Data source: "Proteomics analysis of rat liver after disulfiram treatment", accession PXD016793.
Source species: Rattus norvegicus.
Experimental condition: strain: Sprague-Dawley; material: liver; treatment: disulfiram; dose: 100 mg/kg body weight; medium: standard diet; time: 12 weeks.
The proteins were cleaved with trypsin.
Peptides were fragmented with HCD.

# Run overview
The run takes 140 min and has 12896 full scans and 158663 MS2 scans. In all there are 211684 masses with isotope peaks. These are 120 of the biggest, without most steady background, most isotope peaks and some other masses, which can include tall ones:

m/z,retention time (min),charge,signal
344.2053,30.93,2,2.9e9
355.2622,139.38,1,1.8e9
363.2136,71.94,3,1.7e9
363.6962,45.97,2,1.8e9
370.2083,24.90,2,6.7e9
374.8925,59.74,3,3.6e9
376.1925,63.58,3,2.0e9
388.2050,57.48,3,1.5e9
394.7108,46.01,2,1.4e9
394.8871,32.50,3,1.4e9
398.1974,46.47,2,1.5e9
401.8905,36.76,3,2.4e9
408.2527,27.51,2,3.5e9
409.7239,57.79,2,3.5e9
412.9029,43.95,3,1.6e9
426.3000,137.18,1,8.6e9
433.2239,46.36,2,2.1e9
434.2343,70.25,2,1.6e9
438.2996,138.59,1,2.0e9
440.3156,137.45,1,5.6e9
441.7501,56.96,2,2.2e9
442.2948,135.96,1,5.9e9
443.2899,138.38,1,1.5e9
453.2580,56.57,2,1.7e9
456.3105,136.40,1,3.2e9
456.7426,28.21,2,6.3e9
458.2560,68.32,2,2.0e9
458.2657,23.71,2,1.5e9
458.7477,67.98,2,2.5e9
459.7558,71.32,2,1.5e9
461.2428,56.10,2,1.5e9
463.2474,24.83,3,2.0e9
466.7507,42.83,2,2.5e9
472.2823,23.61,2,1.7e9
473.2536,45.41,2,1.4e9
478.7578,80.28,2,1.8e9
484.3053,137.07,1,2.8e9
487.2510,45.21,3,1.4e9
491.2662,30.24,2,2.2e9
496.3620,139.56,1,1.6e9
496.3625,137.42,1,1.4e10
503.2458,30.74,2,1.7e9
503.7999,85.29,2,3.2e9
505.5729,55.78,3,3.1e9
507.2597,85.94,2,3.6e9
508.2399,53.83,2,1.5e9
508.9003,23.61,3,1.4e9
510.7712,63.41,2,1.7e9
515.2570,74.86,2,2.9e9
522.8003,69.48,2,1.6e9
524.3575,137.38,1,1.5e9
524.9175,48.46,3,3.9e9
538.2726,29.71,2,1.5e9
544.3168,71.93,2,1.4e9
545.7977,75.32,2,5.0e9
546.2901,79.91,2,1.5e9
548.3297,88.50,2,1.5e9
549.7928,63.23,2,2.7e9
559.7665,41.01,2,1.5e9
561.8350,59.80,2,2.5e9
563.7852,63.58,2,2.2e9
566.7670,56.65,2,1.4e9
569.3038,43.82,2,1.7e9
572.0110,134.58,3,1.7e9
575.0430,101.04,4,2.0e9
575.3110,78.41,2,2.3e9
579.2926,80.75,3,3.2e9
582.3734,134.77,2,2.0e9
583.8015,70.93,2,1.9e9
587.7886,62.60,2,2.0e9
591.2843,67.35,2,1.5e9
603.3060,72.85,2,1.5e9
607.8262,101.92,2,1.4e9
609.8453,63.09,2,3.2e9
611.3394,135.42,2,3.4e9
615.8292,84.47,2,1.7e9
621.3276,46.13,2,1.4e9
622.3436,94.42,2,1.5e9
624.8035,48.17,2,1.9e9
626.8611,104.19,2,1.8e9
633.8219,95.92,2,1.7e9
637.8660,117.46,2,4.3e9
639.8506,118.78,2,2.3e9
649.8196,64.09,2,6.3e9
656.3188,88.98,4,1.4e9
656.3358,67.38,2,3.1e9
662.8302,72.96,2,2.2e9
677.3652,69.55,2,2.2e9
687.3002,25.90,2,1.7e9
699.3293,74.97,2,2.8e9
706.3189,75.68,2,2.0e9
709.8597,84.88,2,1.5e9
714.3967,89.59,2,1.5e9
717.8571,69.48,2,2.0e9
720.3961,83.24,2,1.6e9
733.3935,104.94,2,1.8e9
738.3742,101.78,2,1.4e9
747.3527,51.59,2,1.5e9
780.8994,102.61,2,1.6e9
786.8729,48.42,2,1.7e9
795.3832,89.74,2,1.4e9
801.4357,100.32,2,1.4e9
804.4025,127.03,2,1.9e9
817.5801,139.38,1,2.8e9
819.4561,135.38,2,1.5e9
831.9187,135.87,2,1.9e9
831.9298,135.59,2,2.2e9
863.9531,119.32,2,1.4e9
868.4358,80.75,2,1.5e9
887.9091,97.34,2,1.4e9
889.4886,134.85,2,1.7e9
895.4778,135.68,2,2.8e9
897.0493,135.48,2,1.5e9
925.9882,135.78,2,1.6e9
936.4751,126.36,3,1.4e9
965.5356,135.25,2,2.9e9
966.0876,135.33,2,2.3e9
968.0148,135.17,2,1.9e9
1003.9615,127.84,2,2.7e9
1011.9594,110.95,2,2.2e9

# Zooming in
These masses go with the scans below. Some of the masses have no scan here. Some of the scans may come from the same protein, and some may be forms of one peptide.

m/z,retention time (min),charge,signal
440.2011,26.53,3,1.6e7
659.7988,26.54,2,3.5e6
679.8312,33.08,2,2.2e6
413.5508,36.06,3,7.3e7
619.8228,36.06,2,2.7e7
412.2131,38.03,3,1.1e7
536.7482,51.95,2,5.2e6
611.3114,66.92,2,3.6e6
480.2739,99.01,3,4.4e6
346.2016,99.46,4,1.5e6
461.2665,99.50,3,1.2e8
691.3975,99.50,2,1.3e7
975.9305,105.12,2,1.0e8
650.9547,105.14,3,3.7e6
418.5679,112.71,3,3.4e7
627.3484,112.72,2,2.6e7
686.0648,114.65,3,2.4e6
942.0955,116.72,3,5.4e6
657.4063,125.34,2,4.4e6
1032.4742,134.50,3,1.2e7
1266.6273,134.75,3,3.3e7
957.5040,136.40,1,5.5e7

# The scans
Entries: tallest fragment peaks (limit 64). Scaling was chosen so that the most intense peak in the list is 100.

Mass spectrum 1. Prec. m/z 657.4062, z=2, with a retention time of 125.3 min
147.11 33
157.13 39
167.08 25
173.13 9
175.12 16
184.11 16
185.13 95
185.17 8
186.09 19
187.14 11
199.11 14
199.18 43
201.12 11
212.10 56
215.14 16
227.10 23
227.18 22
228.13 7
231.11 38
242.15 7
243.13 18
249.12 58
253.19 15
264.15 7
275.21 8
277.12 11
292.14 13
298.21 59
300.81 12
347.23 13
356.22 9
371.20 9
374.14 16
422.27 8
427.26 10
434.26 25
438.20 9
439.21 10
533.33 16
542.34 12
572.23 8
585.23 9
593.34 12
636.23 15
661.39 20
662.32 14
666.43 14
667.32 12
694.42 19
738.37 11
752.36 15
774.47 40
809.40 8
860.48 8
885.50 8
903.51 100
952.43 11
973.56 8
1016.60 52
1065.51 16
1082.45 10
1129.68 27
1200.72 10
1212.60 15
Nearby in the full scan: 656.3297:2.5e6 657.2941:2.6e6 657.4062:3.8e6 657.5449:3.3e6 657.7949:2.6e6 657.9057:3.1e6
Peak labels:
147.11  y1 +K
347.23  y3 +SI
434.26  y4 +S
533.33  y5 +V
661.39  y6 +Q
774.47  y7 +L
903.51  y8 +Q[Deamidated]
1016.60  y9 +I
1129.68  y10 +L
1200.72  y11 +A
185.13  b2 +LA
298.21  b3 +L
885.50  y8-H2O
157.13  a2
173.13  internal-SI-CO
199.18  internal-LI-CO
201.12  internal-SI
215.14  internal-IQ[Deamidated]-CO
227.18  internal-LI
228.13  internal-QV
242.15  internal-LQ
243.13  internal-IQ[Deamidated]
356.22  internal-LIQ[Deamidated]
427.26  internal-ALIQ[Deamidated]
Sequences that fit:
- LALIQ[Deamidated]LQVSSIK - 99%
From: Omega-amidase NIT2 (Nit2, Q497B0)

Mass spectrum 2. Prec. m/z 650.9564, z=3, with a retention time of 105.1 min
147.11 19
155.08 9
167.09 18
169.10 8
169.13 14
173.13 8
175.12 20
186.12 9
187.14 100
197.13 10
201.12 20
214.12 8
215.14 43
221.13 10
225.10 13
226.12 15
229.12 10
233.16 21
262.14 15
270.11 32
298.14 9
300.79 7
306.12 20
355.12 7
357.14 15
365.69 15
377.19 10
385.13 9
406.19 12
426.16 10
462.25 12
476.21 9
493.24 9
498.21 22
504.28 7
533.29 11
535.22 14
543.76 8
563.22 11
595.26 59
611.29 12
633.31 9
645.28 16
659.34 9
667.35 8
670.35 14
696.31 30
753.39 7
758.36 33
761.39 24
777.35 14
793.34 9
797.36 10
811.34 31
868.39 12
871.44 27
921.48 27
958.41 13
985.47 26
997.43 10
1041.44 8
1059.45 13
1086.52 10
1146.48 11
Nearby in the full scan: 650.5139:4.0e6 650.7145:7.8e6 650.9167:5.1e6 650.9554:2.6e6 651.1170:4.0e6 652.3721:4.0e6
Peak labels:
175.12  y1 +R
498.21  y3 +YC[Carbamidomethyl]
595.26  y4 +P
298.14  y4^2+
696.31  y5 +T
811.34  y6 +D
958.41  y7 +F
1059.45  y8 +T
1146.48  y9 +S
215.14  b2 +TL
1041.44  y8-H2O
197.13  b2-H2O
187.14  a2
645.28  precursor-NH3^3+
270.11  internal-PGD
357.14  internal-SPGD
Sequences that fit:
- TLSPGDSFSTFDTPYC[Carbamidomethyl]R - 99%
From: Omega-amidase NIT2 (Nit2, Q497B0)

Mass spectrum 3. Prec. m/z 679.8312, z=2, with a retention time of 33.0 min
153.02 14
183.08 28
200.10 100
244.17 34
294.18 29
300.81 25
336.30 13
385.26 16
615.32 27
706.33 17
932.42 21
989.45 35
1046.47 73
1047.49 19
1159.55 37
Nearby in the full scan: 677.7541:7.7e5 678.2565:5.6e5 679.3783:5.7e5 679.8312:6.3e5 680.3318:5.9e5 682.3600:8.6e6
Peak labels:
706.33  y7
932.42  y9 +PE
989.45  y10 +G
1046.47  y11 +G
1159.55  y12 +I
200.10  b2 +AQ
183.08  b2-NH3
Sequences that fit:
- AQIGGPESEQSGAK - 90%
From: Heat shock protein beta-1 (Hspb1, P42930)

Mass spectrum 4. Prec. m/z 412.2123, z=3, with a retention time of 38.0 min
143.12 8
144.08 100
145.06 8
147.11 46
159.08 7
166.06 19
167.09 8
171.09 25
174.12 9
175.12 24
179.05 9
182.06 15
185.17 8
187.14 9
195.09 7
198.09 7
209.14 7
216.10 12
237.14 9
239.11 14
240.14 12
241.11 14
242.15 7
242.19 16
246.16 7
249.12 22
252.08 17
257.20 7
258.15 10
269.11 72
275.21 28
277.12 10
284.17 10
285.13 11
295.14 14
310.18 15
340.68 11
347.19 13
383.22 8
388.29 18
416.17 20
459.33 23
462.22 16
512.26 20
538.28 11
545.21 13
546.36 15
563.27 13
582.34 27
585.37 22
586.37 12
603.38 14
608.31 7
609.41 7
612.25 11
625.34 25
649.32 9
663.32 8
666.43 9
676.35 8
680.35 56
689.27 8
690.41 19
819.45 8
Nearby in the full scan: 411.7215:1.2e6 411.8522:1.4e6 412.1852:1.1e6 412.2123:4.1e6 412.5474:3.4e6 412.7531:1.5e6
Peak labels:
147.11  y1 +K
275.21  y2 +K
388.29  y3 +L
459.33  y4 +A
546.36  y5 +S
603.38  y6 +G
690.41  y7 +S
819.45  y8 +E
269.11  b2 +MH
416.17  b3 +F
689.27  b6 +ESG
257.20  y2-H2O
585.37  y6-H2O
241.11  a2
198.09  internal-GSA-H2O
216.10  internal-GSA
Sequences that fit:
- MHFESGSALKK - 99%
From: Ubiquitin carboxyl-terminal hydrolase isozyme L3 (Uchl3, Q91Y78)

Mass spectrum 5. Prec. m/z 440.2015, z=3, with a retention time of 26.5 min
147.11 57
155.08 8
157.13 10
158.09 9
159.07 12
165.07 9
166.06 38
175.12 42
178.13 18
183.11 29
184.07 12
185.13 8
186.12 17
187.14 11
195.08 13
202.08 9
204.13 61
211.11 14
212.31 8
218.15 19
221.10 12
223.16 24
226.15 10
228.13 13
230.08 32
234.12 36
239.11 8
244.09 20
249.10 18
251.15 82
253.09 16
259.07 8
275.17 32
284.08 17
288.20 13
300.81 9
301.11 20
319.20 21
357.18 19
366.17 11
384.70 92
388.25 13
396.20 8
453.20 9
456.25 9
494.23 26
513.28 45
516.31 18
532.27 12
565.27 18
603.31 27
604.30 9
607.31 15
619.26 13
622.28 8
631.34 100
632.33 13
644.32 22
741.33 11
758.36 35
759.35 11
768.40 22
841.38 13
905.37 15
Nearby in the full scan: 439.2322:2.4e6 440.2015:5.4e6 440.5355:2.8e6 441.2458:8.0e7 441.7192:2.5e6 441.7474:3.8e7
Peak labels:
147.11  y1 +K
218.15  y2 +A
319.20  y3 +T
456.25  y4 +H
513.28  y5 +G
644.32  y6 +M
758.36  y7 +N
453.20  y8^2+ +M[Oxidation]
228.13  b2 +IN
741.33  y7-NH3
211.11  b2-NH3
Sequences that fit:
- INDAM[Oxidation]NMGHTAK - 99%
From: Ubiquinone biosynthesis protein COQ9, mitochondrial (Coq9, Q68FT1)

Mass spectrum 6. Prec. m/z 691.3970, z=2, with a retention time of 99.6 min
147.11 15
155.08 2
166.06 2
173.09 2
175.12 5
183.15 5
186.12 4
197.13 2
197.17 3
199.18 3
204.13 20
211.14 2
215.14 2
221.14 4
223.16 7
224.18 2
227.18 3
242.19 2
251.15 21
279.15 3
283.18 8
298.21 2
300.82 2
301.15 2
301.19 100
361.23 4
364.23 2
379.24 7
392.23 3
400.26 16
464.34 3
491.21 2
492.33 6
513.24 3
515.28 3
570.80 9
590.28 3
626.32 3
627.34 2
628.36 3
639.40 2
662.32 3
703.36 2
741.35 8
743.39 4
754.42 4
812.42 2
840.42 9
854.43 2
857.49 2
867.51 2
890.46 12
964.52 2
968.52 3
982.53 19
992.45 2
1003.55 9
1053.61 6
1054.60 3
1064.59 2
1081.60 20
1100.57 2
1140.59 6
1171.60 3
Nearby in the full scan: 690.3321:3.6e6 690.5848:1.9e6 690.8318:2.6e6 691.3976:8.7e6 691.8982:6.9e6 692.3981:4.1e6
Peak labels:
147.11  y1 +K
204.13  y2 +G
301.19  y3 +P
400.26  y4 +V
515.28  y5 +D
628.36  y6 +I
743.39  y7 +D
890.46  y8 +F
1003.55  y9 +L
1140.59  y10 +H
570.80  y10^2+
627.34  y11^2+ +I
242.19  b2 +KI
379.24  b3 +H
492.33  b4 +L
639.40  b5 +F
754.42  b6 +D
867.51  b7 +I
982.53  b8 +D
1081.60  b9 +V
186.12  y2-H2O
283.18  y3-H2O
224.18  b2-H2O
361.23  b3-H2O
964.52  b8-H2O
464.34  a4
1053.61  a9
155.08  internal-PG
197.13  internal-VP
223.16  internal-IH-CO
251.15  internal-IH
364.23  internal-IHL
491.21  internal-FDID
513.24  internal-HLFD
Sequences that fit:
- KIHLFDIDVPGK - 99%
From: Omega-amidase NIT2 (Nit2, Q497B0)

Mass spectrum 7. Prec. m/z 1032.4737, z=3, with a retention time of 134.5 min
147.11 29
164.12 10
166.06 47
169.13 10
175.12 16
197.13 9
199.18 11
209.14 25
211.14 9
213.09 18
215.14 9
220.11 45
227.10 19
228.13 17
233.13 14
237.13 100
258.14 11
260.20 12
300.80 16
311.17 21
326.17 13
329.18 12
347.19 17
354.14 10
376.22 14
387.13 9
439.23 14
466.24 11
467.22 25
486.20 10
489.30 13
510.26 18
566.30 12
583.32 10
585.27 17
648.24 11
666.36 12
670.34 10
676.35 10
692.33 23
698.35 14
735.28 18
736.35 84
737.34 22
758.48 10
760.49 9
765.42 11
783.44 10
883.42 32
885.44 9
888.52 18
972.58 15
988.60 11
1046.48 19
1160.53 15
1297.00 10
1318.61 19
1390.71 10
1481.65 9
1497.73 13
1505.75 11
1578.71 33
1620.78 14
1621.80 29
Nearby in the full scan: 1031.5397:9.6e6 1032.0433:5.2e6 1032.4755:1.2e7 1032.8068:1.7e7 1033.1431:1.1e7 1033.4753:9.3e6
Peak labels:
147.11  y1 +K
347.19  y3 +AE
510.26  y4 +Y
736.35  y6 +PE
883.42  y7 +F
1046.48  y8 +Y
1160.53  y9 +N
1318.61  y11 +GT
1481.65  y12 +Y
1578.71  y13 +P
583.32  b6
783.44  b8 +SL
258.14  y2-H2O
329.18  y3-H2O
354.14  b4-NH3
466.24  b5-H2O
467.22  b5-NH3
566.30  b6-NH3
765.42  b8-H2O
387.13  internal-PEC[Carbamidomethyl]
648.24  internal-PEC[Carbamidomethyl]FN
735.28  internal-PEC[Carbamidomethyl]FNS
Sequences that fit:
- QGANIVSLPEC[Carbamidomethyl]FNSPYGTNYFPEYAEK - 90%
From: Omega-amidase NIT2 (Nit2, Q497B0)

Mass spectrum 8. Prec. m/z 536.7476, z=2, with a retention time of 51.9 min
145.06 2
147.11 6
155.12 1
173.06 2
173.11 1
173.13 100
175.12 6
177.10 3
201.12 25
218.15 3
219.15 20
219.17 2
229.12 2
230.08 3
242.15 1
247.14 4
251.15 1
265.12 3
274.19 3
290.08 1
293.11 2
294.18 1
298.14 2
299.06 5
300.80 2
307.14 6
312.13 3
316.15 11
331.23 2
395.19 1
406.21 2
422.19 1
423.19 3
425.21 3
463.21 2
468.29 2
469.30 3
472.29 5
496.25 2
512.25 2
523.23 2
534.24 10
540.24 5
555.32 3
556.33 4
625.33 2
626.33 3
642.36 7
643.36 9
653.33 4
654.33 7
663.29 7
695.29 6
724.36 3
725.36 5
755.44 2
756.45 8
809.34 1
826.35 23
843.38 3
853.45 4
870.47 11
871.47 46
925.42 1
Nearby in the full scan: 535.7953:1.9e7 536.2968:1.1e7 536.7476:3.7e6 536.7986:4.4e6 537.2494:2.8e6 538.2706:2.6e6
Peak labels:
175.12  y1 +R
463.21  y4 +C[Carbamidomethyl]GA
534.24  y5 +A
663.29  y6 +E
826.35  y7 +Y
925.42  y8 +V
247.14  b2 +FV
219.15  a2
Sequences that fit:
- FVYEAC[Carbamidomethyl]GAR - 99%
From: DDB1- and CUL4-associated factor 8 (Dcaf8, Q5U2M6)
Probable second peptide in the scan: TVDLSSHLAK [z=2] - y1 147.11, b2 201.12, y2 218.15, b3 316.15, y3 331.23, y4 468.29, y5 555.32, y6 642.36, y7 755.44, y8 870.47

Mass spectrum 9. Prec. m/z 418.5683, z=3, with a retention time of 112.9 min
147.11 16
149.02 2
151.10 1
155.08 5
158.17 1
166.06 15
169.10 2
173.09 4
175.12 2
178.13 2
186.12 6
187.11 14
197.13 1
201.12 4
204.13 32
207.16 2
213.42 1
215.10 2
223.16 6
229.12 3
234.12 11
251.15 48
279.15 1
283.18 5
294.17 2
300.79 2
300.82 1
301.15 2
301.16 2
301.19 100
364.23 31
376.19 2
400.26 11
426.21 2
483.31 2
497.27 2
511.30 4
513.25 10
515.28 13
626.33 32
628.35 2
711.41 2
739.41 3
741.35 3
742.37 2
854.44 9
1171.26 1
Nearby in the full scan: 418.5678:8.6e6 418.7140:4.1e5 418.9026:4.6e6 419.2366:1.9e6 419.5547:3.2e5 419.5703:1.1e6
Against scan 6, this peptide measures about 128.10 Da lighter. Shared peaks include that scan's y1, y2, y3, y4 and y5. Shifted by that mass: that scan's b3 to 251.15 (b2 here), b4 to 364.23 (b3 here), b5 to 511.30 (b4 here), b6 to 626.33 (b5 here), b7 to 739.41 (b6 here).
Peak labels:
147.11  y1 +K
204.13  y2 +G
301.19  y3 +P
151.10  y3^2+
400.26  y4 +V
515.28  y5 +D
251.15  b2 +IH
364.23  b3 +L
511.30  b4 +F
626.33  b5 +D
739.41  b6 +I
854.44  b7 +D
186.12  y2-H2O
187.11  y2-NH3
283.18  y3-H2O
497.27  y5-H2O
223.16  a2
483.31  a4
155.08  internal-PG
197.13  internal-VP
201.12  internal-DI-CO
215.10  internal-DV
229.12  internal-DI
376.19  internal-LFD
513.25  internal-HLFD
Sequences that fit:
- IHLFDIDVPGK - 99%
From: Omega-amidase NIT2 (Nit2, Q497B0)

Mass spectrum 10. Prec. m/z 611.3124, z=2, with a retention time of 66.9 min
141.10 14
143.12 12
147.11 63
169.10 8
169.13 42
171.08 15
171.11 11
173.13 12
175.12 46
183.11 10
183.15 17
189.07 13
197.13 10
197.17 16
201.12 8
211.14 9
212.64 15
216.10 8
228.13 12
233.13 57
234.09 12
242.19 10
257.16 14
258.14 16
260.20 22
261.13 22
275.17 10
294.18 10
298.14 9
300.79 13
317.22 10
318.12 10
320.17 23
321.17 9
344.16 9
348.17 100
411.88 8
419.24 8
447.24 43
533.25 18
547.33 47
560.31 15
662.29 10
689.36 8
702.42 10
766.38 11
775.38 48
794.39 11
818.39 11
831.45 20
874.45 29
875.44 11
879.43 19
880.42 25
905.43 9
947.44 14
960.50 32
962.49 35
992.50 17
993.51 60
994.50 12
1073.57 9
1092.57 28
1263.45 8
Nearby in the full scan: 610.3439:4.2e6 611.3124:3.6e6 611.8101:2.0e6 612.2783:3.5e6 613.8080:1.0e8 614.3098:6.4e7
Peak labels:
147.11  y1 +K
275.17  y2 +Q
533.25  y4 +EE
662.29  y5 +E
775.38  y6 +L
874.45  y7 +V
348.17  b3 +LN[Ammonia-loss]H
447.24  b4 +V
560.31  b5 +L
689.36  b6 +E
818.39  b7 +E
947.44  b8 +E
257.16  y2-H2O
258.14  y2-NH3
993.51  y8-H2O
994.50  y8-NH3
183.11  a2
320.17  a3
419.24  a4
Sequences that fit:
- LN[Ammonia-loss]HVLEEEQK - 60%
From: Ubiquinone biosynthesis protein COQ9, mitochondrial (Coq9, Q68FT1), if the peptide is right

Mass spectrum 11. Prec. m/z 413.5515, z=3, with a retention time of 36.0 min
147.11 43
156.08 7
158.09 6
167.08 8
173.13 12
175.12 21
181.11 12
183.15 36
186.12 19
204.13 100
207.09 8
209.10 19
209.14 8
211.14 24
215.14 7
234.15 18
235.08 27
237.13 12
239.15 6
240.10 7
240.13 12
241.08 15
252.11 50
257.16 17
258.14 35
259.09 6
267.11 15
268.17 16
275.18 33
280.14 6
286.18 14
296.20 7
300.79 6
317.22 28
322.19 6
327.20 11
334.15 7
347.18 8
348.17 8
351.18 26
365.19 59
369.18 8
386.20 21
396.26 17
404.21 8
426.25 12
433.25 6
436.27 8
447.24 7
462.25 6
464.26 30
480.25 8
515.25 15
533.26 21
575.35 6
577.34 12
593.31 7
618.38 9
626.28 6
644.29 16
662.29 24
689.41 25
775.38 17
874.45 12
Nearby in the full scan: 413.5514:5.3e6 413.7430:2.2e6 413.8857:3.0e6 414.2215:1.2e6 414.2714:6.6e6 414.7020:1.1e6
Peak labels:
147.11  y1 +K
275.18  y2 +Q
404.21  y3 +E
533.26  y4 +E
662.29  y5 +E
775.38  y6 +L
874.45  y7 +V
365.19  b3 +LNH
464.26  b4 +V
577.34  b5 +L
257.16  y2-H2O
258.14  y2-NH3
386.20  y3-H2O
515.25  y4-H2O
644.29  y5-H2O
347.18  b3-H2O
348.17  b3-NH3
447.24  b4-NH3
436.27  a4
351.18  internal-NHV
Sequences that fit:
- LNHVLEEEQK - 99%
From: Ubiquinone biosynthesis protein COQ9, mitochondrial (Coq9, Q68FT1)

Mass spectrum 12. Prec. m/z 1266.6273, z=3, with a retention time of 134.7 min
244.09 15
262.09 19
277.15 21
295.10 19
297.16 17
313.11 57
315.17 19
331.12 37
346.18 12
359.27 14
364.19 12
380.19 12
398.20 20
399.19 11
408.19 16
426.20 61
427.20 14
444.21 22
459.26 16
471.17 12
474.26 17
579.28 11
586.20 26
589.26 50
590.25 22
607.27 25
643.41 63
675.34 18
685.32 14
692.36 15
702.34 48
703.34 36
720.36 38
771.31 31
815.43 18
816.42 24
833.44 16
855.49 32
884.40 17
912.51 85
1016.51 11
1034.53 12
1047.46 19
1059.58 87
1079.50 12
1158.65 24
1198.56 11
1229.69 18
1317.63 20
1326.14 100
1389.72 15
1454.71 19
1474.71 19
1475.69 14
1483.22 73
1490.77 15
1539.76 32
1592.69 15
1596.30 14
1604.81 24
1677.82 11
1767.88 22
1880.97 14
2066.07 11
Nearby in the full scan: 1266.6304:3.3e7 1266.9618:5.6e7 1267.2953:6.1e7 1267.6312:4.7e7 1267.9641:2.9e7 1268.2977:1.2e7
Peak labels:
359.27  y3 +LVK
643.41  y6 +GNL
855.49  y8 +PD
912.51  y9 +G
1059.58  y10 +F
1158.65  y11 +V
1229.69  y12 +A
1389.72  y13 +C[Carbamidomethyl]
1490.77  y14 +T
1604.81  y15 +N
1767.88  y16 +Y
1880.97  y17 +L
2066.07  y19 +GK
1326.14  y24^2+
1454.71  y27^2+ +GSI
1483.22  y28^2+ +G
1539.76  y29^2+ +I
1596.30  y30^2+ +L
1677.82  y31^2+ +Y
244.09  b2 +EN
331.12  b3 +S
444.21  b4 +I
607.27  b5 +Y
720.36  b6 +L
833.44  b7 +I
1317.63  y24-NH3^2+
1474.71  y28-NH3^2+
313.11  b3-H2O
426.20  b4-H2O
589.26  b5-H2O
702.34  b6-H2O
703.34  b6-NH3
815.43  b7-H2O
816.42  b7-NH3
1016.51  b10-H2O
579.28  a5
692.36  a6
262.09  internal-TC[Carbamidomethyl]
277.15  internal-IY
297.16  internal-NSI-H2O
315.17  internal-NSI
346.18  internal-SIY-H2O
364.19  internal-SIY
471.17  internal-PEED
586.20  internal-PEEDD
Sequences that fit:
- ENSIYLIGGSIPEEDDGKLYNTC[Carbamidomethyl]AVFGPDGNLLVK - 99%
From: Omega-amidase NIT2 (Nit2, Q497B0)

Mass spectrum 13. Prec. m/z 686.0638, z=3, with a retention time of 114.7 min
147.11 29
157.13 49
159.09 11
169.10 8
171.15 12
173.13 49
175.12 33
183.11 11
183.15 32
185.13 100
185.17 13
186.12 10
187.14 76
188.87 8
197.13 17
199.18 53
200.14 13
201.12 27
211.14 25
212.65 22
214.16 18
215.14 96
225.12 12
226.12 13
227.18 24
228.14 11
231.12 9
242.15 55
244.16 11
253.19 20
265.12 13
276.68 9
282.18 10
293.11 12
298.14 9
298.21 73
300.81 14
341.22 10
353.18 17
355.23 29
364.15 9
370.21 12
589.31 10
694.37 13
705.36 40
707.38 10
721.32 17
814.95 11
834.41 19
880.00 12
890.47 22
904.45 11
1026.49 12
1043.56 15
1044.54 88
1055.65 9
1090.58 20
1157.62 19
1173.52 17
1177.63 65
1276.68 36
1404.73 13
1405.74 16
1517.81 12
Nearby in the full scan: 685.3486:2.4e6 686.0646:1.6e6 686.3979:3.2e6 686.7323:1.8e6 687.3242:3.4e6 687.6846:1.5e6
Peak labels:
175.12  y1 +R
705.36  y6
353.18  y6^2+
890.47  y7 +K[Carbamidomethyl]
1090.58  y9 +SI
1177.63  y10 +S
589.31  y10^2+
1276.68  y11 +V
1404.73  y12 +Q
1517.81  y13 +L
880.00  y15^2+ +IQ
185.13  b2 +LA
298.21  b3 +L
186.12  y3-H2O^2+
694.37  y12-NH3^2+
814.95  y14-NH3^2+
157.13  a2
341.22  internal-LQV
355.23  internal-LIQ
370.21  internal-QLQ
1405.74  y12 isotope
Sequences that fit:
- LALIQLQVSSIK[Carbamidomethyl]SDNITR - 90%
From: Omega-amidase NIT2 (Nit2, Q497B0)

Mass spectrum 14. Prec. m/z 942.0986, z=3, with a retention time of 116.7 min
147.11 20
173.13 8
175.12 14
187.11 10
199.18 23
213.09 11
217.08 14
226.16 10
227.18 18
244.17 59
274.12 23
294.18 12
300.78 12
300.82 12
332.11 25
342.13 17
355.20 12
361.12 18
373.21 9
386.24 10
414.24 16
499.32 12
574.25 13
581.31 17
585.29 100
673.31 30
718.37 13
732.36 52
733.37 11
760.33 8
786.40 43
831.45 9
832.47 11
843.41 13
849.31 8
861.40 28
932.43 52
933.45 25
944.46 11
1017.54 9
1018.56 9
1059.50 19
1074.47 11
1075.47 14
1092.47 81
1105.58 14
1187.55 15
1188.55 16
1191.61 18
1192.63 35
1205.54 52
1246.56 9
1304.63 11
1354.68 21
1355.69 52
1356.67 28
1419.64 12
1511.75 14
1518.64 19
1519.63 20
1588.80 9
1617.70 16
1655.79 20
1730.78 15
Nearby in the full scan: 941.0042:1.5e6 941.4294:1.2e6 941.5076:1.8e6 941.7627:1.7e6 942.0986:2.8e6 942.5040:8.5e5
Peak labels:
147.11  y1 +K
244.17  y2 +P
373.21  y3 +E
187.11  y3^2+
585.29  y5 +PD
732.36  y6 +F
861.40  y7 +E
932.43  y8 +A
1092.47  y9 +C[Carbamidomethyl]
1205.54  y10 +L
1304.63  y11 +V
1419.64  y12 +D
1075.47  y19^2+
274.12  b2 +LC[Carbamidomethyl]
574.25  b4 +YH
673.31  b5 +V
786.40  b6 +L
843.41  b7 +G
944.46  b8 +T
1059.50  b9 +D
1187.55  b10 +Q
1518.64  b13 +SED
1617.70  b14 +V
1730.78  b15 +L
226.16  y2-H2O
355.20  y3-H2O
1074.47  y9-H2O
1188.55  y10-NH3
213.09  internal-PD
217.08  internal-TD
332.11  internal-SED
342.13  internal-PDE
361.12  internal-C[Carbamidomethyl]AE
Sequences that fit:
- LC[Carbamidomethyl]YHVLGTDQSEDVLC[Carbamidomethyl]AEFPDEPK at M+2 - 99%
From: Prolyl endopeptidase (Prep, O70196)

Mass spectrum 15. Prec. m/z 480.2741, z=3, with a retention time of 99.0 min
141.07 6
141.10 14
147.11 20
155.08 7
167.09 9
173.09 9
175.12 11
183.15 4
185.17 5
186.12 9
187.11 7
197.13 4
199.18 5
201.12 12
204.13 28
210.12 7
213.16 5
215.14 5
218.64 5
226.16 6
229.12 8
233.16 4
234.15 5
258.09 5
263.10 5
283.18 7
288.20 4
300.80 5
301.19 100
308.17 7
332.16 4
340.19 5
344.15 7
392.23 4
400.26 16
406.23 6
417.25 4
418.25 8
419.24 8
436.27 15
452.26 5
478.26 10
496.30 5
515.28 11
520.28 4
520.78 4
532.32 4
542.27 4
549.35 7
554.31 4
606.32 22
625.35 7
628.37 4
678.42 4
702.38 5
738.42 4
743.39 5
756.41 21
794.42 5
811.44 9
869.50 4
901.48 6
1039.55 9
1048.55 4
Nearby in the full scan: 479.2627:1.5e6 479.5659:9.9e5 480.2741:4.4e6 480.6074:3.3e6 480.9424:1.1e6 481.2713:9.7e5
Against scan 6, the neutral mass is about 57.02 Da heavier. The peaks in common include scan 6's y1, y2, y3, y4, y5, y6 and y7. Moved by the same mass: scan 6's b3 to 436.27, b4 to 549.35, b6 to 811.44, b8 to 1039.55.
Peak labels:
147.11  y1 +K
204.13  y2 +G
301.19  y3 +P
400.26  y4 +V
515.28  y5 +D
628.37  y6 +I
743.39  y7 +D
186.12  b1 +[Carbamidomethyl]-K
436.27  b3 +IH
218.64  b3^2+
549.35  b4 +L
811.44  b6 +FD
406.23  b6^2+
1039.55  b8 +ID
520.28  b8^2+
187.11  y2-NH3
283.18  y3-H2O
141.10  b2-H2O^2+
418.25  b3-H2O
419.24  b3-NH3
210.12  b3-NH3^2+
532.32  b4-NH3
678.42  b5-H2O
794.42  b6-NH3
155.08  internal-PG
197.13  internal-VP
201.12  internal-DI-CO
229.12  internal-DI
263.10  internal-FD
344.15  internal-DID
520.78  b8^2+ isotope
Sequences that fit:
- [Carbamidomethyl]-KIHLFDIDVPGK - 55%
- K[Carbamidomethyl]IHLFDIDVPGK - 20%
- KIH[Carbamidomethyl]LFDIDVPGK - 10%
Same sequence; the site is what is uncertain.
From: Omega-amidase NIT2 (Nit2, Q497B0)

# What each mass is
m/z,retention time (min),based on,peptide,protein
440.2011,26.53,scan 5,INDAM[Oxidation]NMGHTAK,Coq9
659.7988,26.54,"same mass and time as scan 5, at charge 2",INDAM[Oxidation]NMGHTAK,Coq9
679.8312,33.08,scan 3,AQIGGPESEQSGAK,Hspb1
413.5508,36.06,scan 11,LNHVLEEEQK,Coq9
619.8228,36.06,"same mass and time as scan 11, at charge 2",LNHVLEEEQK,Coq9
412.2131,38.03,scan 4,MHFESGSALKK,Uchl3
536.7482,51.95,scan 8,FVYEAC[Carbamidomethyl]GAR,Dcaf8
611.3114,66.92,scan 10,LN[Ammonia-loss]HVLEEEQK (uncertain),"Coq9, if the peptide is right"
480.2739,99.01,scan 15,[Carbamidomethyl]-KIHLFDIDVPGK (site uncertain),Nit2
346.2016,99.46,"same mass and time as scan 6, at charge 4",KIHLFDIDVPGK,Nit2
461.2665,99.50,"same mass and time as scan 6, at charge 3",KIHLFDIDVPGK,Nit2
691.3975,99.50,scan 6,KIHLFDIDVPGK,Nit2
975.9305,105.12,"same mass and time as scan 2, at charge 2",TLSPGDSFSTFDTPYC[Carbamidomethyl]R,Nit2
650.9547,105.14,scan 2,TLSPGDSFSTFDTPYC[Carbamidomethyl]R,Nit2
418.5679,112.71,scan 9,IHLFDIDVPGK,Nit2
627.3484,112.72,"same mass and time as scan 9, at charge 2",IHLFDIDVPGK,Nit2
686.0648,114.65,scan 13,LALIQLQVSSIK[Carbamidomethyl]SDNITR,Nit2
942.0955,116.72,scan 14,LC[Carbamidomethyl]YHVLGTDQSEDVLC[Carbamidomethyl]AEFPDEPK at M+2,Prep
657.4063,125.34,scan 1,LALIQ[Deamidated]LQVSSIK,Nit2
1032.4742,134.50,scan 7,QGANIVSLPEC[Carbamidomethyl]FNSPYGTNYFPEYAEK,Nit2
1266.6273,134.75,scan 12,ENSIYLIGGSIPEEDDGKLYNTC[Carbamidomethyl]AVFGPDGNLLVK,Nit2
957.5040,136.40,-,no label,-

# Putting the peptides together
- Scans 1, 2, 6, 7, 9, 12, 13 and 15: 7 peptides of Omega-amidase NIT2 (Nit2, Q497B0). These scans cover residues 6-23, 34-60, 75-109, 112-123 and 131-147 of its 276 residues.
- Scans 5 and 11: 2 peptides of Ubiquinone biosynthesis protein COQ9, mitochondrial (Coq9, Q68FT1). These scans cover residues 151-160 and 271-282 of its 312 residues. Scan 10 may belong here too.